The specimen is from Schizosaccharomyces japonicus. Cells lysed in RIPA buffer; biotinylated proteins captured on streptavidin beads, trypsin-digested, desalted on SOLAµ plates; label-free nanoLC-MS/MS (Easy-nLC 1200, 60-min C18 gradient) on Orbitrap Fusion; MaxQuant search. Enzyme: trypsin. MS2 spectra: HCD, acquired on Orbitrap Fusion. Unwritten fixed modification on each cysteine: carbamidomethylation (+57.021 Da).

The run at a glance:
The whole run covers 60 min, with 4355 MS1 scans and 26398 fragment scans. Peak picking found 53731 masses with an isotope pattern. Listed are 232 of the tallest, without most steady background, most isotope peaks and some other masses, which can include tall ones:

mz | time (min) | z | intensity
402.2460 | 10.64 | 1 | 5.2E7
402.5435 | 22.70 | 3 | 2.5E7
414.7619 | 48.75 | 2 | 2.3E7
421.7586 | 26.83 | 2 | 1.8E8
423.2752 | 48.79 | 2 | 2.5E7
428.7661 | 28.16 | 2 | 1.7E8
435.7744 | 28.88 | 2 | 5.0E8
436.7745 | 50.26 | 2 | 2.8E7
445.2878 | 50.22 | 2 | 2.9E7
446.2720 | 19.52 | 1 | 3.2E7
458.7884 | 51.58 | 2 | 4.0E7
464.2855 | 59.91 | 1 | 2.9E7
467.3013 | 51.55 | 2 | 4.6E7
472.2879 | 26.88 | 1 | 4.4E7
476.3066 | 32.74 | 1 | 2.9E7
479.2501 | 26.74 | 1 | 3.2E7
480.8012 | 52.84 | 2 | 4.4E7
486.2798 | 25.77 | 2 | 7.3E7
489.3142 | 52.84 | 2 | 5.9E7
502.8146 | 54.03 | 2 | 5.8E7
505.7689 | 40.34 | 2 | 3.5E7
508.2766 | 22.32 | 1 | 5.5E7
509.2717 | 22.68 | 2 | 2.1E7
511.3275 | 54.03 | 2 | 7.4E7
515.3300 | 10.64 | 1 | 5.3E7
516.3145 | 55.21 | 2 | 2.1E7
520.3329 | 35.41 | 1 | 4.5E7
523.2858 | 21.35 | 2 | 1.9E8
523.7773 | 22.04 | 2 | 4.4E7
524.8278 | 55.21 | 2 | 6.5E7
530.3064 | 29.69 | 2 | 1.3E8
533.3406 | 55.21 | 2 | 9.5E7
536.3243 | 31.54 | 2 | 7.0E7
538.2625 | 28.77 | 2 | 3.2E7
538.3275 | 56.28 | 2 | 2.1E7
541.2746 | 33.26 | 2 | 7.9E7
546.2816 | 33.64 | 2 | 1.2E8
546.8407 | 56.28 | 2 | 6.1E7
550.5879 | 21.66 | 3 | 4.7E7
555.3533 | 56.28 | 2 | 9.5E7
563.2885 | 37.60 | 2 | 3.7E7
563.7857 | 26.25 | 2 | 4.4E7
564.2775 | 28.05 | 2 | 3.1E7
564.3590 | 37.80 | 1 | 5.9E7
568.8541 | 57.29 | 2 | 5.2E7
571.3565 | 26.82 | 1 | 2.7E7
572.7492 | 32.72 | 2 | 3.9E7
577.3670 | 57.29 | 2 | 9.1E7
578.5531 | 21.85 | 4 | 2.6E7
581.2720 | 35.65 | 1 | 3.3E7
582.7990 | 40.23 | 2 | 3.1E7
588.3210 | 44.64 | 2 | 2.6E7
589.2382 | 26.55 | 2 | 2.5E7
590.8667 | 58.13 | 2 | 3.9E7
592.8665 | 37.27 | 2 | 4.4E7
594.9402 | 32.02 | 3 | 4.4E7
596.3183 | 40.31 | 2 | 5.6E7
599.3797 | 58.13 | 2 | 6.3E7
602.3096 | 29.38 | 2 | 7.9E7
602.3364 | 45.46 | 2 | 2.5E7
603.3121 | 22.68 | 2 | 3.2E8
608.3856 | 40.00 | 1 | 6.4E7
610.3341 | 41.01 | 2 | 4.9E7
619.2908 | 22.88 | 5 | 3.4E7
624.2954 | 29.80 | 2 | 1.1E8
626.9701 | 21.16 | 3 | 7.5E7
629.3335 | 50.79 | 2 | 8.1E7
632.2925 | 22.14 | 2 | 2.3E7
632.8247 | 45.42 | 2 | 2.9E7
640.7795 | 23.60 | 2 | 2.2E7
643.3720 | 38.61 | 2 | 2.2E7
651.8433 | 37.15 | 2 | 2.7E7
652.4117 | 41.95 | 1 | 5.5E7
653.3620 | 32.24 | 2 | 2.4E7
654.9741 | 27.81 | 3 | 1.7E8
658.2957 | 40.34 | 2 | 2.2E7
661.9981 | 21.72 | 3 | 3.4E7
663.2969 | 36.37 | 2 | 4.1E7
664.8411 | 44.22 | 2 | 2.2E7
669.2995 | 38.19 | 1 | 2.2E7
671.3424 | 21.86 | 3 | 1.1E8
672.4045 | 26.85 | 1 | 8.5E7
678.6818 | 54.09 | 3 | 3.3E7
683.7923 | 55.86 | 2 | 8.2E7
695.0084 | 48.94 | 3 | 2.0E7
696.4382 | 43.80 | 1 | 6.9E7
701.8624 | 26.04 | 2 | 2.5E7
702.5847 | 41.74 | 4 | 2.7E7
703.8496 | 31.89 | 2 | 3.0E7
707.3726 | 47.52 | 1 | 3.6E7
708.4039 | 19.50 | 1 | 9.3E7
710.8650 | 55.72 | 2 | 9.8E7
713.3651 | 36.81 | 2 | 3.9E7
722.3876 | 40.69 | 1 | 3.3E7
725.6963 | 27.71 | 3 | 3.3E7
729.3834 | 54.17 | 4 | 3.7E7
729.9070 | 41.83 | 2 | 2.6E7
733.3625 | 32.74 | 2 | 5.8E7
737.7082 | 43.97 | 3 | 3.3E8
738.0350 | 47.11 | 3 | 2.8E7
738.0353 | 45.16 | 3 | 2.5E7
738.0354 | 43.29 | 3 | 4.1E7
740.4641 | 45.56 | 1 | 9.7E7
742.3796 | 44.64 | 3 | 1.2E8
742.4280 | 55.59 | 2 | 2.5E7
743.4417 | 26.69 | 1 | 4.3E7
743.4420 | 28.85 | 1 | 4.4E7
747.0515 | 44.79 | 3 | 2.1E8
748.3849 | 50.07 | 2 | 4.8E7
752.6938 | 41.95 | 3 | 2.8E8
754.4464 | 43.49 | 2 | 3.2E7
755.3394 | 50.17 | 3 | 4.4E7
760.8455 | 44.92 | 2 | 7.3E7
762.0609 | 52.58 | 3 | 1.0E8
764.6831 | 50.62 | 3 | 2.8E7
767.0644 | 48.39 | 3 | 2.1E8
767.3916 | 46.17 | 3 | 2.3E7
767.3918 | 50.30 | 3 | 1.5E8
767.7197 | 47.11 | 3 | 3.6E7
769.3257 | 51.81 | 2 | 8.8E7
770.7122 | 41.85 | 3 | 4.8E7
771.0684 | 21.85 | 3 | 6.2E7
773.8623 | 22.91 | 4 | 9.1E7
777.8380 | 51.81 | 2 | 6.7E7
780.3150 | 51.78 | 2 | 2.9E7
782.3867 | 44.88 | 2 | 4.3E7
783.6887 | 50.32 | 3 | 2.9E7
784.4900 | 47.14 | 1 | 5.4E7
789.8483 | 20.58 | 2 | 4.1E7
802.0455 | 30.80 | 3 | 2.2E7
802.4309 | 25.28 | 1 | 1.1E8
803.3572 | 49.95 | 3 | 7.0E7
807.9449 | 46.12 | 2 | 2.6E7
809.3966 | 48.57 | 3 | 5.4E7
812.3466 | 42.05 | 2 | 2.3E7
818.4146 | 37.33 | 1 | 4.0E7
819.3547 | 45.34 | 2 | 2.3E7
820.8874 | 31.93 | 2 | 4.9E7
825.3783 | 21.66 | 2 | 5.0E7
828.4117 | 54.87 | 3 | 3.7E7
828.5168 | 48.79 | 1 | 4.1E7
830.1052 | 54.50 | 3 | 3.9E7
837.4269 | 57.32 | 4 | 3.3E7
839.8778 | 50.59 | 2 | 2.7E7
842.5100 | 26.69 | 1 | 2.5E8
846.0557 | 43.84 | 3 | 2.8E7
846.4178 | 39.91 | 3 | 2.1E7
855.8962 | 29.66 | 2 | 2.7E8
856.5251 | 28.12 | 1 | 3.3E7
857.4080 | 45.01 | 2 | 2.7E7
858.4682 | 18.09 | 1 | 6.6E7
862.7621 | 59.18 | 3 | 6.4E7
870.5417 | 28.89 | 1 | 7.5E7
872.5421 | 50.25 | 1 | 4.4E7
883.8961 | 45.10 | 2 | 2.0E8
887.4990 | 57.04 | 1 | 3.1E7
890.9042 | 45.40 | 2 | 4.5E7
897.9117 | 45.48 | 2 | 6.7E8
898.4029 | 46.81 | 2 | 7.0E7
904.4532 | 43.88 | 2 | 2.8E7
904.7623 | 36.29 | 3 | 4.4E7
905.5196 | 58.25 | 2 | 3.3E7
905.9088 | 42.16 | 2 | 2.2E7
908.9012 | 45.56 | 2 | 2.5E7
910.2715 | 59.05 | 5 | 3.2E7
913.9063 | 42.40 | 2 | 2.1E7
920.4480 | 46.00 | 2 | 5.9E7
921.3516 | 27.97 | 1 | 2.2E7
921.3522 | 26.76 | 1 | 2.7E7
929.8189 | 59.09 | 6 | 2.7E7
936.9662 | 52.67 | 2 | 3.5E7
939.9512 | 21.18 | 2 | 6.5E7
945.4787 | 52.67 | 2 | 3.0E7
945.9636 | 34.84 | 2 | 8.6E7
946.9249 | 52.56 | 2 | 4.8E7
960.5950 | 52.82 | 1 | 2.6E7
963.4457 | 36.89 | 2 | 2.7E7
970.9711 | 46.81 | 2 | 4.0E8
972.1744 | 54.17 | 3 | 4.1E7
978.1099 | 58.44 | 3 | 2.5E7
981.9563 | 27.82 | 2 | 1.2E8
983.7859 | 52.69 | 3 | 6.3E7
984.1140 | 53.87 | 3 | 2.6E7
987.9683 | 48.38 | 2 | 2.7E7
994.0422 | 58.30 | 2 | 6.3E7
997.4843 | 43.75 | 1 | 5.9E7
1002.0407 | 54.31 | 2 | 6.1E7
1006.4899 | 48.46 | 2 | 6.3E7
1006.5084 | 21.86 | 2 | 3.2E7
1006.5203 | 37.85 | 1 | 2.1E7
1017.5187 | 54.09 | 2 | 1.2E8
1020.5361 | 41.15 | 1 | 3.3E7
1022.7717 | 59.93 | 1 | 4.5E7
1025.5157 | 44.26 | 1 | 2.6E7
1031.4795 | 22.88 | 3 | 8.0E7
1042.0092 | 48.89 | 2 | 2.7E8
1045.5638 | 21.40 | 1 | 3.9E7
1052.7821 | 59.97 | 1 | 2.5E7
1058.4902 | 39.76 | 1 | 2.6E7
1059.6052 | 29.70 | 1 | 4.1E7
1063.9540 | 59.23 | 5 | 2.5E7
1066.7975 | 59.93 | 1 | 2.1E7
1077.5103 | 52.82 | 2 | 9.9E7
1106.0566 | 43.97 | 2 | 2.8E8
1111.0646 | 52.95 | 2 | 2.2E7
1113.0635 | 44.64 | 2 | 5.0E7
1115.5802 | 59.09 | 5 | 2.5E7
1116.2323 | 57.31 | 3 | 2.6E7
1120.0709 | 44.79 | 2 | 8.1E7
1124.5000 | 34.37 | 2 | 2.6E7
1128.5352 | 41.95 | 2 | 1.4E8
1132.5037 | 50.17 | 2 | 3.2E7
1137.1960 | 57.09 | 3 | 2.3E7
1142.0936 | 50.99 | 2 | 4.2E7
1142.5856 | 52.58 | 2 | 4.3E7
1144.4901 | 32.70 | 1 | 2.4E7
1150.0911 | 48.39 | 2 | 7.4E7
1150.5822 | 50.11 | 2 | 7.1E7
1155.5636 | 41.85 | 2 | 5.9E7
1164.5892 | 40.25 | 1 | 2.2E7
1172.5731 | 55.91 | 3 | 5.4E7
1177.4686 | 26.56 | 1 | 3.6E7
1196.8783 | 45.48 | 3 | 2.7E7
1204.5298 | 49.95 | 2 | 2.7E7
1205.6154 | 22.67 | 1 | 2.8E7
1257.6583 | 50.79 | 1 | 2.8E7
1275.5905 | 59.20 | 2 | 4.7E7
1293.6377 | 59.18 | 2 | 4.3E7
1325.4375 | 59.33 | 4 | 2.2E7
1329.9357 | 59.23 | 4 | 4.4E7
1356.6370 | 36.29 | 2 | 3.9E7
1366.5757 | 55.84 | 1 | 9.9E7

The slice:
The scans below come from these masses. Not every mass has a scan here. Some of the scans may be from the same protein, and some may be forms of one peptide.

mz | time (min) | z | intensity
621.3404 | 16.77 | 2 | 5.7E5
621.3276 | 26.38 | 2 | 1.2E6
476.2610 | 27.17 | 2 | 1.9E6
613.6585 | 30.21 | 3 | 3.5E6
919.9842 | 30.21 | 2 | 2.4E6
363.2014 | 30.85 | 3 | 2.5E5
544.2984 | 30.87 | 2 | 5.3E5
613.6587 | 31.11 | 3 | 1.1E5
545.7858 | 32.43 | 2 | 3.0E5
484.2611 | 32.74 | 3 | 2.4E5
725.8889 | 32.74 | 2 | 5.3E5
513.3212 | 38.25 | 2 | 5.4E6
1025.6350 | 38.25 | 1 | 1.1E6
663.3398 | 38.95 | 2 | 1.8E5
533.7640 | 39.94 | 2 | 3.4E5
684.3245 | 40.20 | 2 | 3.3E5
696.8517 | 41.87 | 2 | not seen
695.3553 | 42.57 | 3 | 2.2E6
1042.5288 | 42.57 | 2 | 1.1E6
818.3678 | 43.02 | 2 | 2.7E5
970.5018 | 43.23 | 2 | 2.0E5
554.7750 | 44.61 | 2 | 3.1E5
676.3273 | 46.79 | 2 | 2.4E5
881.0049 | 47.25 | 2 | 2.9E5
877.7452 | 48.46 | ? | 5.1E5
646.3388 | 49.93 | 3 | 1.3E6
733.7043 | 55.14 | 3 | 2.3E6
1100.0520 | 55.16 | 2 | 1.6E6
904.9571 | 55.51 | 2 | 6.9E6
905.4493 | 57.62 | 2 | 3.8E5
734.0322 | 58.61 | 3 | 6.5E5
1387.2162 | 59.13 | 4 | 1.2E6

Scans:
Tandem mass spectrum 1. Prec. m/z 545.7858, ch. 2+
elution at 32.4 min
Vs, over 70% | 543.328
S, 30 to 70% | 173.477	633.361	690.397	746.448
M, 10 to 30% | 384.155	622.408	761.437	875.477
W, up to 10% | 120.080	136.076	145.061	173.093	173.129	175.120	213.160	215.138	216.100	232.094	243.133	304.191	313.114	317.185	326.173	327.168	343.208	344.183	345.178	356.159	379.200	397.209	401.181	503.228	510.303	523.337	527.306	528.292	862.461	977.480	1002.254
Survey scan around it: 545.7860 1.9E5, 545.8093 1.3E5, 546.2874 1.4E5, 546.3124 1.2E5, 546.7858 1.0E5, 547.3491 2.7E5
Assignment: SGANAFPSALR
Match confidence: very strong
From: DNA-directed RNA polymerase subunit (rpa12, B6K5Y0)
Annotated peaks:
ion	m/z
imm F	120.080
b2	145.061
y1	175.120
b3	216.100
b4-NH3	313.114
b5-NH3	384.155
b5	401.181
y5	543.328
y6	690.397
y7	761.437
y8	875.477

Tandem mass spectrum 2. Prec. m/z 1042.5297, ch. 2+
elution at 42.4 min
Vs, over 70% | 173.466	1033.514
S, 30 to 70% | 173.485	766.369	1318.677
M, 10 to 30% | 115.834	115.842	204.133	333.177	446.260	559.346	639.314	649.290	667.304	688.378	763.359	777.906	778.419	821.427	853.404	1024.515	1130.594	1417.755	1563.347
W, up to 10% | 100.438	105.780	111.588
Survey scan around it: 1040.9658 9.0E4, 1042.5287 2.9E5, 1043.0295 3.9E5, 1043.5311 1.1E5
Assignment: EAELSHVSTGGGASLELLEGK
Match confidence: very strong
From: Phosphoglycerate kinase (pgk1, B6K4U7)
Annotated peaks:
ion	m/z
y2	204.133
y3	333.177
y4	446.260
y5	559.346
b6-H2O	649.290
b6	667.304
y6	688.378
b16++	763.359
b7	766.369
y16++	777.906
y17++	821.427
b8	853.404
precursor-H2O++	1033.514
y12	1130.594
y14	1318.677
y15	1417.755

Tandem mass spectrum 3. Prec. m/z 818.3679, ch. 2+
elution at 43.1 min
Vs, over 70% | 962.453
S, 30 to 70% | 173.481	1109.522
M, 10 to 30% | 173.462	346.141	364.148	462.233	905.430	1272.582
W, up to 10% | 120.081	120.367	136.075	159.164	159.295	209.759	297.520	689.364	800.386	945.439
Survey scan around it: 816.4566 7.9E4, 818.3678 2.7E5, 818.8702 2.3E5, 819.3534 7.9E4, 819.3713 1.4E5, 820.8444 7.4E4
Assignment: ESFYFGSENLSAER
Match confidence: strong
From: 2-OG-Fe(II) oxygenase superfamily protein (isp7, B6K774)
Annotated peaks:
ion	m/z
imm F	120.081
imm Y	136.075
b3-H2O	346.141
b3	364.148
y4	462.233
y6	689.364
y7-H2O	800.386
y8	905.430
y9-NH3	945.439
y9	962.453
y10	1109.522
y11	1272.582

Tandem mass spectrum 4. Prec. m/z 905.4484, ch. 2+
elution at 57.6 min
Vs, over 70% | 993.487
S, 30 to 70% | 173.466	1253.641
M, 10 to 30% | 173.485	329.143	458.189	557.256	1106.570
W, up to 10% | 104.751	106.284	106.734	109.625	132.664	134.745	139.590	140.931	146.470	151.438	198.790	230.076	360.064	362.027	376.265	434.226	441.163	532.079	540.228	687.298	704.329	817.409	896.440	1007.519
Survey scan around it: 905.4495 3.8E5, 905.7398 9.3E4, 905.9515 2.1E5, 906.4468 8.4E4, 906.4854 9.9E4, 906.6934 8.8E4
Assignment: NN(+0.98)VEVFLPTDFVTADK
Match confidence: strong
Alternative assignments: N(+0.98)NVEVFLPTDFVTADK - very weak
The site of the modification is ambiguous.
From: Phosphoglycerate kinase (pgk1, B6K4U7)
Annotated peaks for the first candidate:
ion	m/z
b2	230.076
b3	329.143
y4	434.226
b4-NH3	441.163
b4	458.189
b5-NH3	540.228
b5	557.256
b6-NH3	687.298
b6	704.329
b7	817.409
y8	896.440
y9	993.487
y10	1106.570
y11	1253.641

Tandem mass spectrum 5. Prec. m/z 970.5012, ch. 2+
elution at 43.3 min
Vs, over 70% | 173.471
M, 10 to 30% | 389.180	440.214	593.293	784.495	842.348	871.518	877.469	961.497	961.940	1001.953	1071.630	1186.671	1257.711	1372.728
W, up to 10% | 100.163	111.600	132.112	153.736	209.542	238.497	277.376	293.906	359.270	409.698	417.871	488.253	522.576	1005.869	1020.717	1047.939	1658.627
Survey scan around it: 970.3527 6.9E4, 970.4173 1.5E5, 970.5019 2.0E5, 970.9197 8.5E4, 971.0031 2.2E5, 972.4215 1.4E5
Assignment: GEGPVQDADSLSPTQVLVK
Match confidence: very strong
From: Peptidase (SJAG_04376, B6K6N9)
Annotated peaks:
ion	m/z
y3	359.270
b5	440.214
y7	784.495
y8	871.518
y17++	877.469
precursor-H2O++	961.497
y10	1071.630
y11	1186.671
y12	1257.711
y13	1372.728

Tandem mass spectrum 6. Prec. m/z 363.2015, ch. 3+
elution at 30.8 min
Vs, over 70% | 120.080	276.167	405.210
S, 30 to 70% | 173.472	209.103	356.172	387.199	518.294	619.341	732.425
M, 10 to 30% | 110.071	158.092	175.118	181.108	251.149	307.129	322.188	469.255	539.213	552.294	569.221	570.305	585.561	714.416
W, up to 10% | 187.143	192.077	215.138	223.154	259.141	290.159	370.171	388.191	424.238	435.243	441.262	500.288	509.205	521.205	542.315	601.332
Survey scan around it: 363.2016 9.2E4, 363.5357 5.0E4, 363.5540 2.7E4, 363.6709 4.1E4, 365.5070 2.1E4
Assignment: FAHLTLETR
Match confidence: very strong
From: DNA-directed RNA polymerase subunit (rpa12, B6K5Y0)
Annotated peaks:
ion	m/z
imm H	110.071
imm F	120.080
y1-NH3	158.092
y1	175.118
int AH-CO	181.108
int LT-CO	187.143
int AH	209.103
int LT	215.138
int HL-CO	223.154
int HL	251.149
y2-NH3	259.141
y2	276.167
int AHL	322.188
b3	356.172
y3-H2O	387.199
y3	405.210
y7++	435.243
a4	441.262
b4	469.255
y4-H2O	500.288
y4	518.294
b5-H2O	552.294
b5	570.305
y5-H2O	601.332
y5	619.341
y6-H2O	714.416
y6	732.425

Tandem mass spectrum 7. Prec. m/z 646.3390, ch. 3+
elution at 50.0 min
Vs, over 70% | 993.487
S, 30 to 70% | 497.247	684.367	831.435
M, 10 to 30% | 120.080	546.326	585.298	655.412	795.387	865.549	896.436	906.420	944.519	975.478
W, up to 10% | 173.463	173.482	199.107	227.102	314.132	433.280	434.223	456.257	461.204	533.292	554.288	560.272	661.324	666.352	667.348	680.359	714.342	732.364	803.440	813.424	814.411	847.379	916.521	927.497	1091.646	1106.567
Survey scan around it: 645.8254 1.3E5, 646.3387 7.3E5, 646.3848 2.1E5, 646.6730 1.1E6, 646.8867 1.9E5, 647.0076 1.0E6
Against scan 4, the neutral mass is about 127.11 Da heavier. The peaks in common include scan 4's y4, y8, y9 and y10. Moved by the same mass: that scan's b3 to 456.257 (b4 here), b4 to 585.298 (b5 here), b5 to 684.367 (b6 here), b6 to 831.435 (b7 here), b7 to 944.519 (b8 here).
Assignment: KNNVEVFLPTDFVTADK
Match confidence: very strong
From: Phosphoglycerate kinase (pgk1, B6K4U7)
Annotated peaks:
ion	m/z
imm F	120.080
int PT	199.107
int PTD	314.132
y4	434.223
b4	456.257
int PTDF	461.204
y9++	497.247
y5	533.292
int PTDFV	560.272
b5	585.298
b6-H2O	666.352
y6	680.359
b6	684.367
y7	795.387
a7	803.440
b7-H2O	813.424
b7-NH3	814.411
b7	831.435
y8	896.436
a8	916.521
b8-NH3	927.497
b8	944.519
y9-H2O	975.478
y9	993.487
y10	1106.567

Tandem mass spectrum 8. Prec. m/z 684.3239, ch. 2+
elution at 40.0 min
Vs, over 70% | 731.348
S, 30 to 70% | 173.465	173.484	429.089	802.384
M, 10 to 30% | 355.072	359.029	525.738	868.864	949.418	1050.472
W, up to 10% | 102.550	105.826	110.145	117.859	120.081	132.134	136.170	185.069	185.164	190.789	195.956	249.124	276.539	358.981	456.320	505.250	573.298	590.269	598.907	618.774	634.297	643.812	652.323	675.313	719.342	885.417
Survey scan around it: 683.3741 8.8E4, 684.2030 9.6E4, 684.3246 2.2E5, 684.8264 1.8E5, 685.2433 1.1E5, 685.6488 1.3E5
Assignment: LGFTM(+15.99)APEGSWR
Match confidence: very strong
From: Saccharopine dehydrogenase [NAD(+), L-lysine-forming] (lys3, B6K2C0)
Annotated peaks:
ion	m/z
imm F	120.081
int FT	249.124
y4	505.250
y9++	525.738
y10-H2O++	590.269
y11-H2O++	618.774
y5	634.297
precursor-CH4SO++	652.323
precursor-H2O++	675.313
y6	731.348
y7	802.384
y8-CH4SO	885.417
y8	949.418
y9	1050.472

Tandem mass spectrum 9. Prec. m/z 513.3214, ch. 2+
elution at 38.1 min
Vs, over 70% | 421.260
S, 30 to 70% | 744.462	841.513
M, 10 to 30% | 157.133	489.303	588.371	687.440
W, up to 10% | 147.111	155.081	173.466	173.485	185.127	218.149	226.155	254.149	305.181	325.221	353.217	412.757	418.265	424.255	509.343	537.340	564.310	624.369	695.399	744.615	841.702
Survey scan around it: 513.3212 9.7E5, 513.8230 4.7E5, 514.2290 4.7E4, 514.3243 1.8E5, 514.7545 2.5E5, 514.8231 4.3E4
Assignment: ALPGVVALSAK
Match confidence: very strong
From: Phosphoglycerate kinase (pgk1, B6K4U7)
Annotated peaks:
ion	m/z
y1	147.111
int PG	155.081
a2	157.133
b2	185.127
y2	218.149
int PGV	254.149
y3	305.181
int PGVV	353.217
y4	418.265
y9++	421.260
int PGVVA	424.255
y5	489.303
a6	509.343
b6	537.340
y6	588.371
y7	687.440
y8	744.462
y9	841.513

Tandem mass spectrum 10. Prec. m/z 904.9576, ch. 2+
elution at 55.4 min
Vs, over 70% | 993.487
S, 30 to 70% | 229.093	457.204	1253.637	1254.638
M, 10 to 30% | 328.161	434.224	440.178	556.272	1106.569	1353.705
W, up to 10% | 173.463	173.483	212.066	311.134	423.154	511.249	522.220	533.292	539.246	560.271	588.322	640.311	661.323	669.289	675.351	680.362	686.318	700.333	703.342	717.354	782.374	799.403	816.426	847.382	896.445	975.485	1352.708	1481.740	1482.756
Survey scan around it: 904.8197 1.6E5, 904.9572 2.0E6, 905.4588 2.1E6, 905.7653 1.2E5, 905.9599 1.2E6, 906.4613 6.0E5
Compared with scan 4, the neutral mass is about 0.98 Da lighter. Shared peaks include scan 4's y4, y9, y10 and y11. Shifted by that mass: that scan's b2 to 229.093, b3 to 328.161, b4 to 457.204, b5 to 556.272, b6 to 703.342.
Assignment: NNVEVFLPTDFVTADK
Match confidence: very strong
From: Phosphoglycerate kinase (pgk1, B6K4U7)
Annotated peaks:
ion	m/z
b2-NH3	212.066
b2	229.093
b3-NH3	311.134
b3	328.161
y4	434.224
b4-NH3	440.178
b4	457.204
y5	533.292
b5-NH3	539.246
b5	556.272
int PTDFV	560.271
y6	680.362
b6-NH3	686.318
b6	703.342
b7-NH3	799.403
b7	816.426
y9-H2O	975.485
y9	993.487
y10	1106.569
y11	1253.637
y11 isotope	1254.638
y12	1352.708
y12 isotope	1353.705
y13	1481.740
y13 isotope	1482.756

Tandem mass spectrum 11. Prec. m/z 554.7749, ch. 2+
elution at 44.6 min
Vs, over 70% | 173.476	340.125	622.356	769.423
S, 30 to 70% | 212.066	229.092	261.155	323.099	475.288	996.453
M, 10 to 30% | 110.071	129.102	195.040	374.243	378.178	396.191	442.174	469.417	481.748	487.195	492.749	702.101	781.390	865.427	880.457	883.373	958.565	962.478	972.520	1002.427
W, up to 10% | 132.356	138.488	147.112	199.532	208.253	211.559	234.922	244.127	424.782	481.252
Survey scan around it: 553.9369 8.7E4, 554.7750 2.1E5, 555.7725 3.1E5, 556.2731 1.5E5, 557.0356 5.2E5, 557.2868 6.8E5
Assignment: NGGVYGWDLK
Match confidence: weak
From: Dolichol-phosphate mannosyltransferase subunit 1 (dpm1, B6K1H4), if the peptide is right
Annotated peaks:
ion	m/z
y1-H2O	129.102
y1	147.112
b3-NH3	212.066
b3	229.092
y6	781.390
y7	880.457

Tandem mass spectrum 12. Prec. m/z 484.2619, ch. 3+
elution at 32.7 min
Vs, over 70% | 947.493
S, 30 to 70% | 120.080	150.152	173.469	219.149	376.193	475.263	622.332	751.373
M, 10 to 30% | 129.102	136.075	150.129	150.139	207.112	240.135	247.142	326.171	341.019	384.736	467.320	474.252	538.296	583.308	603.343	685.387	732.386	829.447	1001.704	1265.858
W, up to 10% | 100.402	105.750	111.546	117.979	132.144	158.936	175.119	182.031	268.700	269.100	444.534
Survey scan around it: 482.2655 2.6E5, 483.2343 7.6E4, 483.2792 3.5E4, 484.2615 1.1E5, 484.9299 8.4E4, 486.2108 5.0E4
Assignment: FVEKPVEFVSNR
Match confidence: very strong
From: Mannose-1-phosphate guanyltransferase (mpg1, B6K3K0)
Annotated peaks:
ion	m/z
imm F	120.080
y1	175.119
a2	219.149
b2	247.142
int PVE	326.171
y8++	474.252
y4	475.263
b9++	538.296
y5	622.332
y6	751.373
b7	829.447
y8	947.493

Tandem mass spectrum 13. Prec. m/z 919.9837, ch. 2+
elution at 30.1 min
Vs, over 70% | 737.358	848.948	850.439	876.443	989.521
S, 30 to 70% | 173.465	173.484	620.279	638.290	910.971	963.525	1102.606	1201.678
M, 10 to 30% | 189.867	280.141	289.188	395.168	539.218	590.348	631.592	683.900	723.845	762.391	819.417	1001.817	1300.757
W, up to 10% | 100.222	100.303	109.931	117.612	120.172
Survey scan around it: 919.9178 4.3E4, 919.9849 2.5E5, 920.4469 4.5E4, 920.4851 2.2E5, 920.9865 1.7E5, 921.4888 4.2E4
Assignment: AAHDGSVVIIGGGDTATVAK
Match confidence: very strong
From: Phosphoglycerate kinase (pgk1, B6K4U7)
Annotated peaks:
ion	m/z
b3	280.141
b4	395.168
b6	539.218
y6	590.348
b7-H2O	620.279
b7	638.290
b8	737.358
y8	762.391
y9	819.417
y18++	848.948
b9	850.439
y10	876.443
precursor-H2O++	910.971
b10	963.525
y11	989.521
y12	1102.606
y13	1201.678
y14	1300.757

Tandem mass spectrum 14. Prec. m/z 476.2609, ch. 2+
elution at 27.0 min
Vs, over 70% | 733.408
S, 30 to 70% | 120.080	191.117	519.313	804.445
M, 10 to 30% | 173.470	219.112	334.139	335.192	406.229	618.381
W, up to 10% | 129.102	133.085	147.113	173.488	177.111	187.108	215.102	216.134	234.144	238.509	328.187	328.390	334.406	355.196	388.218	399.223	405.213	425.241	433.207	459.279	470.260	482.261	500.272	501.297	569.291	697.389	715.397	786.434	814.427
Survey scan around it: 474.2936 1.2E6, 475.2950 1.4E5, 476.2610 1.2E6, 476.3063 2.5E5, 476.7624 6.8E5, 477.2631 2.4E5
Assignment: FADVIATSK
Match confidence: very strong
From: Phosphoglycerate kinase (pgk1, B6K4U7)
Annotated peaks:
ion	m/z
imm F	120.080
y1-H2O	129.102
y1	147.113
int DV-CO	187.108
a2	191.117
int DV	215.102
y2-H2O	216.134
b2	219.112
y2	234.144
int DVI	328.187
b3	334.139
y3	335.192
y4-H2O	388.218
int ADVI	399.223
a4	405.213
y4	406.229
b4	433.207
y5-H2O	501.297
y5	519.313
y6	618.381
y7-H2O	715.397
y7	733.408
y8-H2O	786.434
y8	804.445

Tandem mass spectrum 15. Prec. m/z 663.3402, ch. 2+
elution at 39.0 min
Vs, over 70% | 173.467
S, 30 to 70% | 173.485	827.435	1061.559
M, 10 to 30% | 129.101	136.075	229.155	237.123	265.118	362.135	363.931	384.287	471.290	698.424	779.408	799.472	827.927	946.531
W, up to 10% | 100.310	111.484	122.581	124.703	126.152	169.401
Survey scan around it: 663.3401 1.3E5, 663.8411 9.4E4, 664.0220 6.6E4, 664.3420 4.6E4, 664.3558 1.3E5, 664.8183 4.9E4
Assignment: YTDFTLNVQPK
Match confidence: very strong
From: Peptidase (SJAG_04376, B6K6N9)
Annotated peaks:
ion	m/z
y1-H2O	129.101
imm Y	136.075
a2	237.123
b2	265.118
b3-H2O	362.135
y4	471.290
y6	698.424
y7	799.472
y8	946.531
y9	1061.559

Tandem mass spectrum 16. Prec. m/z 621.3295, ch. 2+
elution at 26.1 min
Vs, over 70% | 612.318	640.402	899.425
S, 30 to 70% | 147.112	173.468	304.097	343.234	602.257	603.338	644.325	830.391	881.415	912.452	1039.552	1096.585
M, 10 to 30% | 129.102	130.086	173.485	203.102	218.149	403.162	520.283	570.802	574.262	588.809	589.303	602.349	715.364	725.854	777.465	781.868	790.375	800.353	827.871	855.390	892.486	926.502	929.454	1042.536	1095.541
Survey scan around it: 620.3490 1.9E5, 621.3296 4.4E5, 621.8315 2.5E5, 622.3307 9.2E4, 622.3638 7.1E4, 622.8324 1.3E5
Assignment: TTFDHPTVPVK
Match confidence: very strong
From: Saccharopine dehydrogenase [NAD(+), L-lysine-forming] (lys3, B6K2C0)
Annotated peaks:
ion	m/z
y1-H2O	129.102
y1-NH3	130.086
y1	147.112
b2	203.102
y3	343.234
y9++	520.283
y10++	570.802
a5	574.262
b5	602.257
precursor-H2O++	612.318
y6	640.402
y7	777.465
b7	800.353
b8-H2O	881.415
y8	892.486
b8	899.425
y9	1039.552
b10	1095.541

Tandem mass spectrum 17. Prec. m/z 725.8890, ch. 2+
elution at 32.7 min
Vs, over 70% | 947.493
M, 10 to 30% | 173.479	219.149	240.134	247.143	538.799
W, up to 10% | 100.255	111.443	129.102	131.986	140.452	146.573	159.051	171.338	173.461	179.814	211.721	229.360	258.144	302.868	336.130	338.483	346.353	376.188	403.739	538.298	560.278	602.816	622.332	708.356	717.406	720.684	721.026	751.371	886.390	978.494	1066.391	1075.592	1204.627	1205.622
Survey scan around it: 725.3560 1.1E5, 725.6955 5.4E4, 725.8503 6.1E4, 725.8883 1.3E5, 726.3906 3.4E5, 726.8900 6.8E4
The same neutral mass as scan 12, at another charge and at about the same time. Recurring here: scan 12's b2, b9++, y5, y6 and y8.
Assignment: FVEKPVEFVSNR
Match confidence: very strong
From: Mannose-1-phosphate guanyltransferase (mpg1, B6K3K0)
Annotated peaks:
ion	m/z
a2	219.149
int EK-H2O	240.134
b2	247.143
int EK	258.144
b3	376.188
b9++	538.298
b9++ isotope	538.799
y10++	602.816
y5	622.332
y6	751.371
y8	947.493
b9	1075.592
y10	1204.627
y10 isotope	1205.622

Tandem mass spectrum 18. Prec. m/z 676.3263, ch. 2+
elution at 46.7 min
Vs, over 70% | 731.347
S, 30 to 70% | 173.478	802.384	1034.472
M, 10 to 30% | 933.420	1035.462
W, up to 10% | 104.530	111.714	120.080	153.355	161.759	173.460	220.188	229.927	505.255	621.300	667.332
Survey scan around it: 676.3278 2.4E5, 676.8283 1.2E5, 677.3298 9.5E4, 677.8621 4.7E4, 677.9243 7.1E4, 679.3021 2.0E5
Compared with scan 8, this peptide measures about 16.00 Da lighter. The peaks in common include scan 8's y4, y6 and y7. Moved by the same mass: scan 8's y8 to 933.420, y9 to 1034.472.
Assignment: LGFTMAPEGSWR
Match confidence: strong
From: Saccharopine dehydrogenase [NAD(+), L-lysine-forming] (lys3, B6K2C0)
Annotated peaks:
ion	m/z
imm F	120.080
y4	505.255
b6	621.300
precursor-H2O++	667.332
y6	731.347
y7	802.384
y8	933.420
y9	1034.472

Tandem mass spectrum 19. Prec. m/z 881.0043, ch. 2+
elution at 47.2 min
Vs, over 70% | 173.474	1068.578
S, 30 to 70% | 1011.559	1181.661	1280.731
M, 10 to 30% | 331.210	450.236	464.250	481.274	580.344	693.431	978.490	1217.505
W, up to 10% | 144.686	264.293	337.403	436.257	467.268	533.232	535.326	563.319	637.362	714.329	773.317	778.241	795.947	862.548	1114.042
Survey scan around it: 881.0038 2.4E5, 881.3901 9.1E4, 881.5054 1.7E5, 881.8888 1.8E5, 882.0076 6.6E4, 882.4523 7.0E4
Assignment: IGPNVVIGPNVVVGN(+0.98)GVR
Match confidence: strong
From: Mannose-1-phosphate guanyltransferase (mpg1, B6K3K0)
Annotated peaks:
ion	m/z
y3	331.210
b5-NH3	464.250
b5	481.274
b6-NH3	563.319
b6	580.344
b7	693.431
y16++	795.947
y10	1011.559
y11	1068.578
y12	1181.661
y13	1280.731

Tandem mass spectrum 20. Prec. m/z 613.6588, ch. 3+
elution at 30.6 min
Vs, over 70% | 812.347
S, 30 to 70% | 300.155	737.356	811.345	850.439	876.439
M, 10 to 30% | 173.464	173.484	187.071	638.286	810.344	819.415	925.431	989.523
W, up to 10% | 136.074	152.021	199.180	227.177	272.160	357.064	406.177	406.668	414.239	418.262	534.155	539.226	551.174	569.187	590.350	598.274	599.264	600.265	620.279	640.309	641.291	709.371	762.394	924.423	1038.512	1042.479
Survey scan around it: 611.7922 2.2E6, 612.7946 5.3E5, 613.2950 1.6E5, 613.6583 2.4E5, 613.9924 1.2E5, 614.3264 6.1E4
Same neutral mass as scan 13, at another charge. Recurring here: that scan's b7, b8, b9, y6, y8, y9, y10 and y11.
Assignment: AAHDGSVVIIGGGDTATVAK
Match confidence: strong
From: Phosphoglycerate kinase (pgk1, B6K4U7)
Annotated peaks:
ion	m/z
int ATV	272.160
y4	418.262
b6	539.226
y6	590.350
b7-H2O	620.279
b7	638.286
b8	737.356
y8	762.394
y9	819.415
b9	850.439
y10	876.439
y11	989.523

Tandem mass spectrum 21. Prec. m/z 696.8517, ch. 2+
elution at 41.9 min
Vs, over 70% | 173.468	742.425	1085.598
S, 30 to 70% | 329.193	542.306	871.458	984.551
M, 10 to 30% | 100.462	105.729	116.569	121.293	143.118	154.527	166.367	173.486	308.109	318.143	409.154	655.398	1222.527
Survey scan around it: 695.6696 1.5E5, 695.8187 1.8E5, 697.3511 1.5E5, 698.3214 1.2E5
Assignment: FCTLESLNVPGR
Match confidence: very strong
From: Saccharopine dehydrogenase [NAD(+), L-lysine-forming] (lys3, B6K2C0)
Annotated peaks:
ion	m/z
b2	308.109
y3	329.193
b3	409.154
y5	542.306
y6	655.398
y7	742.425
y8	871.458
y9	984.551
y10	1085.598

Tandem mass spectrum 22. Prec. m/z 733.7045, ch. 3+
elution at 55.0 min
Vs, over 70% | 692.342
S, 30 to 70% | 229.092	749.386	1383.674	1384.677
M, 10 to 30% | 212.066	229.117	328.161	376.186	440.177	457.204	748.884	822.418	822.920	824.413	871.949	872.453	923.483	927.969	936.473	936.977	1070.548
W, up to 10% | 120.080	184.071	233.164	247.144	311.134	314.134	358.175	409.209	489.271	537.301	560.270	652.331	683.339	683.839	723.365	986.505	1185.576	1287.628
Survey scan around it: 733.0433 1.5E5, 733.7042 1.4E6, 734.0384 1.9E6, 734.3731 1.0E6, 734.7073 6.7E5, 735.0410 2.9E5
Compared with scan 10, this peptide measures about 390.19 Da heavier. Recurring here: that scan's b2, b3 and b4. Shifted by that mass: that scan's y4 to 824.413 (y7 here), y5 to 923.483 (y8 here), y6 to 1070.548 (y9 here), y9 to 1383.674 (y12 here).
Assignment: NNVEVFLPTDFVTADKFDK
Match confidence: very strong
From: Phosphoglycerate kinase (pgk1, B6K4U7)
Annotated peaks:
ion	m/z
imm F	120.080
b2-NH3	212.066
b2	229.092
int VE	229.117
int VF	247.144
b3-NH3	311.134
int PTD	314.134
b3	328.161
int EVF-H2O	358.175
int EVF	376.186
y3	409.209
b4-NH3	440.177
b4	457.204
int EVFL	489.271
y4	537.301
int PTDFV	560.270
y5	652.331
y12-H2O++	683.339
y12-H2O++ isotope	683.839
y12++	692.342
y6	723.365
y13++	748.884
y13++ isotope	749.386
y14++	822.418
y14++ isotope	822.920
y7	824.413
y15++	871.949
y15++ isotope	872.453
y8	923.483
y16++	936.473
y16++ isotope	936.977
y9	1070.548
y10	1185.576
y12	1383.674
y12 isotope	1384.677

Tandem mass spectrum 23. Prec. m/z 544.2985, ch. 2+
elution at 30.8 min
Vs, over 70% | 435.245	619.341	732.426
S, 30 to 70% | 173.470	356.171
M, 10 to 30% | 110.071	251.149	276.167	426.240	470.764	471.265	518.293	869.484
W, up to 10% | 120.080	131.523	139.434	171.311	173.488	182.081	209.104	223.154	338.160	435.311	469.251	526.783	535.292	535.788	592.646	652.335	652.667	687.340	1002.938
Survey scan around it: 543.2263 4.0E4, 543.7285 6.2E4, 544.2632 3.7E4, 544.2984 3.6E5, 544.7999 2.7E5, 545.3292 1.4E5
Same neutral mass as scan 6, at another charge and at about the same time. Recurring here: that scan's b3, b4, y2, y4, y5, y6 and y7++.
Assignment: FAHLTLETR
Match confidence: very strong
From: DNA-directed RNA polymerase subunit (rpa12, B6K5Y0)
Annotated peaks:
ion	m/z
imm H	110.071
imm F	120.080
int AH	209.104
int HL-CO	223.154
int HL	251.149
y2	276.167
b3-H2O	338.160
b3	356.171
y7-H2O++	426.240
y7++	435.245
b4	469.251
y8++	470.764
y8++ isotope	471.265
y4	518.293
precursor-H2O++	535.292
precursor-NH3++	535.788
y5	619.341
y6	732.426
y7	869.484

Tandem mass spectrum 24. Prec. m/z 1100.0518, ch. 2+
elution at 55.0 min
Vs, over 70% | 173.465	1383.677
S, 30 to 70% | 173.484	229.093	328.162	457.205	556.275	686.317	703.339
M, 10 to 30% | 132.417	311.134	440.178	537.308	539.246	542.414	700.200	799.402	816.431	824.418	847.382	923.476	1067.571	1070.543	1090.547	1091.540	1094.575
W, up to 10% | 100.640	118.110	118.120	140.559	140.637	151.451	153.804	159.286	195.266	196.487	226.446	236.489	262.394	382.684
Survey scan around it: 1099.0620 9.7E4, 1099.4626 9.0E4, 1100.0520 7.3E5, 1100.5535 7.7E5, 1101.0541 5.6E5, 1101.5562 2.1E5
Same neutral mass as scan 22, in a different charge state and at about the same time. Shared peaks include scan 22's b2, b3, b4, y4, y7, y8, y9 and y12.
Assignment: NNVEVFLPTDFVTADKFDK
Match confidence: very strong
From: Phosphoglycerate kinase (pgk1, B6K4U7)
Annotated peaks:
ion	m/z
b2	229.093
b3-NH3	311.134
b3	328.162
b4-NH3	440.178
b4	457.205
y4	537.308
b5-NH3	539.246
b5	556.275
b6-NH3	686.317
b6	703.339
b7-NH3	799.402
b7	816.431
y7	824.418
y8	923.476
y9	1070.543
precursor-NH3++	1091.540
y12	1383.677

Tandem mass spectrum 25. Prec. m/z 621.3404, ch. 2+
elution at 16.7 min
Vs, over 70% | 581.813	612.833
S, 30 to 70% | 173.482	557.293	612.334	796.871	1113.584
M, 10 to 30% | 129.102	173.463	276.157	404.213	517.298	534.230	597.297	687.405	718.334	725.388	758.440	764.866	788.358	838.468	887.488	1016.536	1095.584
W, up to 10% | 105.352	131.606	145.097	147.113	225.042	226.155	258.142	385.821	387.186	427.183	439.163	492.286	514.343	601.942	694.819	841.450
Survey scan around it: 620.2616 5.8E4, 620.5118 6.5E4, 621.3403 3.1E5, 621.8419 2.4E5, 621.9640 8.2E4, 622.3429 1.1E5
Assignment: KPEEAAVIQEK
Match confidence: very strong
From: DNA-directed RNA polymerase subunit (rpa12, B6K5Y0)
Annotated peaks:
ion	m/z
y1-H2O	129.102
y1	147.113
b2	226.155
y2-H2O	258.142
y2	276.157
y3-NH3	387.186
y3	404.213
int PEEA	427.183
y4	517.298
y10++	557.293
precursor-H2O++	612.334
precursor-NH3++	612.833
y6	687.405
b7	725.388
y7	758.440
b8	838.468
y8	887.488
y9	1016.536
b10	1095.584
y10	1113.584

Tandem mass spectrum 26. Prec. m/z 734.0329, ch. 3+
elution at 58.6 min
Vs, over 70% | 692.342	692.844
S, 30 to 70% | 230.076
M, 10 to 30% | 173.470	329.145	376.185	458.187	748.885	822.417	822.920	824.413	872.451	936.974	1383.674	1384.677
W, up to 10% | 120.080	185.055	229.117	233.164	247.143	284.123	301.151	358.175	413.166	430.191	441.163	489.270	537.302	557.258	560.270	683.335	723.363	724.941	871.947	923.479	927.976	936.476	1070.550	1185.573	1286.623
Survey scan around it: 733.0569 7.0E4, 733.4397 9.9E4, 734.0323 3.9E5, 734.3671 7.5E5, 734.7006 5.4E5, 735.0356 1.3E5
Compared with scan 22, the neutral mass is about 0.99 Da heavier. Recurring here: scan 22's y9, y10, y12, y12++, y13++, y14++, y15++ and y16++. Shifted by that mass: that scan's b2 to 230.076, b3 to 329.145, b4 to 458.187.
Assignment: NN(+0.98)VEVFLPTDFVTADKFDK
Match confidence: moderate
Alternative assignments: N(+0.98)NVEVFLPTDFVTADKFDK - very weak
The site of the modification is ambiguous.
From: Phosphoglycerate kinase (pgk1, B6K4U7)
Annotated peaks for the first candidate:
ion	m/z
imm F	120.080
int VE	229.117
b2	230.076
int VF	247.143
a3	301.151
b3	329.145
int EVF-H2O	358.175
int EVF	376.185
a4	430.191
b4-NH3	441.163
b4	458.187
int EVFL	489.270
y4	537.302
b5	557.258
int PTDFV	560.270
y12-H2O++	683.335
y12++	692.342
y12++ isotope	692.844
y6	723.363
y13++	748.885
y14++	822.417
y14++ isotope	822.920
y7	824.413
y15++	871.947
y8	923.479
y16++	936.476
y16++ isotope	936.974
y9	1070.550
y10	1185.573
y11	1286.623
y12	1383.674
y12 isotope	1384.677

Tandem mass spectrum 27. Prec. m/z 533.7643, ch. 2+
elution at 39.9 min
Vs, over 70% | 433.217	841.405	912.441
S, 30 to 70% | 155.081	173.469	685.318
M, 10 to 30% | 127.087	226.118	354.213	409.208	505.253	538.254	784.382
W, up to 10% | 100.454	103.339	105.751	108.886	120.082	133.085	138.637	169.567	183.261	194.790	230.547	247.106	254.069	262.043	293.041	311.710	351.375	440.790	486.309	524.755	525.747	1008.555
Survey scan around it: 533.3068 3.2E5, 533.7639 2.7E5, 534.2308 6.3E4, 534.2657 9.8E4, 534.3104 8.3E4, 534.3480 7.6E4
Assignment: GPAGVFEFDK
Match confidence: very strong
From: Phosphoglycerate kinase (pgk1, B6K4U7)
Annotated peaks:
ion	m/z
imm F	120.082
a2	127.087
b2	155.081
b3	226.118
y3	409.208
y9++	505.253
precursor-H2O++	524.755
y4	538.254
y5	685.318
y6	784.382
y7	841.405
y8	912.441

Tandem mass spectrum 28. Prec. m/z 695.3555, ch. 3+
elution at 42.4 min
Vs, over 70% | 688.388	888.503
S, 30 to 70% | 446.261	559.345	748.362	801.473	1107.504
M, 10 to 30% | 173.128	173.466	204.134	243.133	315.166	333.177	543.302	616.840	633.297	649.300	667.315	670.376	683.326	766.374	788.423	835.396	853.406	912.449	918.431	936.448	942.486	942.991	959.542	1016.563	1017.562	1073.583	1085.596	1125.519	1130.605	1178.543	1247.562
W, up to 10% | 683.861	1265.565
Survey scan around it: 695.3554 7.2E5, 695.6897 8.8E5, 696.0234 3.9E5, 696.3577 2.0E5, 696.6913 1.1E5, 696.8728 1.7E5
Same neutral mass as scan 2, in a different charge state and at about the same time. Shared peaks include that scan's b7, b8, y2, y3, y4, y5, y6 and y12.
Assignment: EAELSHVSTGGGASLELLEGK
Match confidence: very strong
From: Phosphoglycerate kinase (pgk1, B6K4U7)
Annotated peaks:
ion	m/z
y2	204.134
int EL	243.133
y3-H2O	315.166
y3	333.177
y4	446.261
y5	559.345
b14-H2O++	633.297
b6-H2O	649.300
y6-H2O	670.376
y6	688.388
b7-H2O	748.362
b7	766.374
y7	801.473
b8-H2O	835.396
b8	853.406
y8	888.503
b9-H2O	936.448
y19++	942.486
y19++ isotope	942.991
y9	959.542
y10	1016.563
y10 isotope	1017.562
y11	1073.583
b12-H2O	1107.504
b12	1125.519
y12	1130.605
b13-H2O	1178.543

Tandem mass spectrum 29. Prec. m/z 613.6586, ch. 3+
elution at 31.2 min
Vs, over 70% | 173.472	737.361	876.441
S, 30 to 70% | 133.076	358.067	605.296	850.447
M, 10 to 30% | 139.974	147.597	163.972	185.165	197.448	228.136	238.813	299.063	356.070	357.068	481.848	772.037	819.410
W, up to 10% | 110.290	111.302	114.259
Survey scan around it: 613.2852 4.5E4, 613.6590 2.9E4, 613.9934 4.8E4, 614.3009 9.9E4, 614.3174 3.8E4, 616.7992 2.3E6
Same precursor as scan 20. Shared peaks include scan 20's b8, b9, y9 and y10.
Assignment: AAHDGSVVIIGGGDTATVAK
Match confidence: weak
From: Phosphoglycerate kinase (pgk1, B6K4U7), if the peptide is right
Annotated peaks:
ion	m/z
int IGG	228.136
b8	737.361
y9	819.410
b9	850.447
y10	876.441

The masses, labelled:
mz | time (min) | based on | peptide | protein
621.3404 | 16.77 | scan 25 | KPEEAAVIQEK | rpa12
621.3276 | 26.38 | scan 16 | TTFDHPTVPVK | lys3
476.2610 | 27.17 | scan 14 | FADVIATSK | pgk1
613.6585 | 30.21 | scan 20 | AAHDGSVVIIGGGDTATVAK | pgk1
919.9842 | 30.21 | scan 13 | AAHDGSVVIIGGGDTATVAK | pgk1
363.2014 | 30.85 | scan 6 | FAHLTLETR | rpa12
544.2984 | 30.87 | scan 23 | FAHLTLETR | rpa12
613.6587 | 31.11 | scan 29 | AAHDGSVVIIGGGDTATVAK (uncertain) | pgk1, if the peptide is right
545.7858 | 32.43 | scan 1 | SGANAFPSALR | rpa12
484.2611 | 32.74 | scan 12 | FVEKPVEFVSNR | mpg1
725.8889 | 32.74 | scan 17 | FVEKPVEFVSNR | mpg1
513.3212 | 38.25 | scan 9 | ALPGVVALSAK | pgk1
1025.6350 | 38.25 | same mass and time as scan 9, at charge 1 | ALPGVVALSAK | pgk1
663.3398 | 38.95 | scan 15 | YTDFTLNVQPK | Peptidase (B6K6N9)
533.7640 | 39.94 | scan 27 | GPAGVFEFDK | pgk1
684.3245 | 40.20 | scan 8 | LGFTM(+15.99)APEGSWR | lys3
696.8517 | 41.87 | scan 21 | FCTLESLNVPGR | lys3
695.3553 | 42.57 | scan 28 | EAELSHVSTGGGASLELLEGK | pgk1
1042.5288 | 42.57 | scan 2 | EAELSHVSTGGGASLELLEGK | pgk1
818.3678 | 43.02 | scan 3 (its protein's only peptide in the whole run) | ESFYFGSENLSAER | isp7 (rests on one peptide)
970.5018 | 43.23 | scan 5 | GEGPVQDADSLSPTQVLVK | Peptidase (B6K6N9)
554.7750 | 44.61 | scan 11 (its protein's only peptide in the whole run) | NGGVYGWDLK (uncertain) | dpm1, if the peptide is right (rests on one peptide)
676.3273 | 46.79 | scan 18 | LGFTMAPEGSWR | lys3
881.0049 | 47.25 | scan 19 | IGPNVVIGPNVVVGN(+0.98)GVR | mpg1
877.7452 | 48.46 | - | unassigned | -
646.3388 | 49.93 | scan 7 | KNNVEVFLPTDFVTADK | pgk1
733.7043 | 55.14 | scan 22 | NNVEVFLPTDFVTADKFDK | pgk1
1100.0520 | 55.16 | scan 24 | NNVEVFLPTDFVTADKFDK | pgk1
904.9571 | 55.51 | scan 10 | NNVEVFLPTDFVTADK | pgk1
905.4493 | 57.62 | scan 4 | NN(+0.98)VEVFLPTDFVTADK (site uncertain) | pgk1
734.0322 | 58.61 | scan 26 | NN(+0.98)VEVFLPTDFVTADKFDK (site uncertain) | pgk1
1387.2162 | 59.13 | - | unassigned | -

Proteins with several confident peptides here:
- Scans 1, 6, 23 and 25: 3 peptides of DNA-directed RNA polymerase subunit (rpa12, B6K5Y0). These scans cover residues 39-58 and 70-80 of its 120 residues.
- Scans 2, 4, 7, 9, 10, 13, 14, 20, 22, 24, 26, 27 and 28: 8 peptides of Phosphoglycerate kinase (pgk1, B6K4U7). These scans cover residues 272-291, 321-329, 335-344, 359-378 and 383-414 of its 415 residues. Scan 29 may belong here too.
- Scans 5 and 15: 2 peptides of Peptidase (SJAG_04376, B6K6N9). These scans cover residues 37-55 and 297-307 of its 358 residues.
- Scans 8, 16, 18 and 21: 3 peptides of Saccharopine dehydrogenase [NAD(+), L-lysine-forming] (lys3, B6K2C0). These scans cover residues 54-65, 258-269 and 295-305 of its 367 residues.
- Scans 12, 17 and 19: 2 peptides of Mannose-1-phosphate guanyltransferase (mpg1, B6K3K0). These scans cover residues 160-171 and 270-287 of its 363 residues.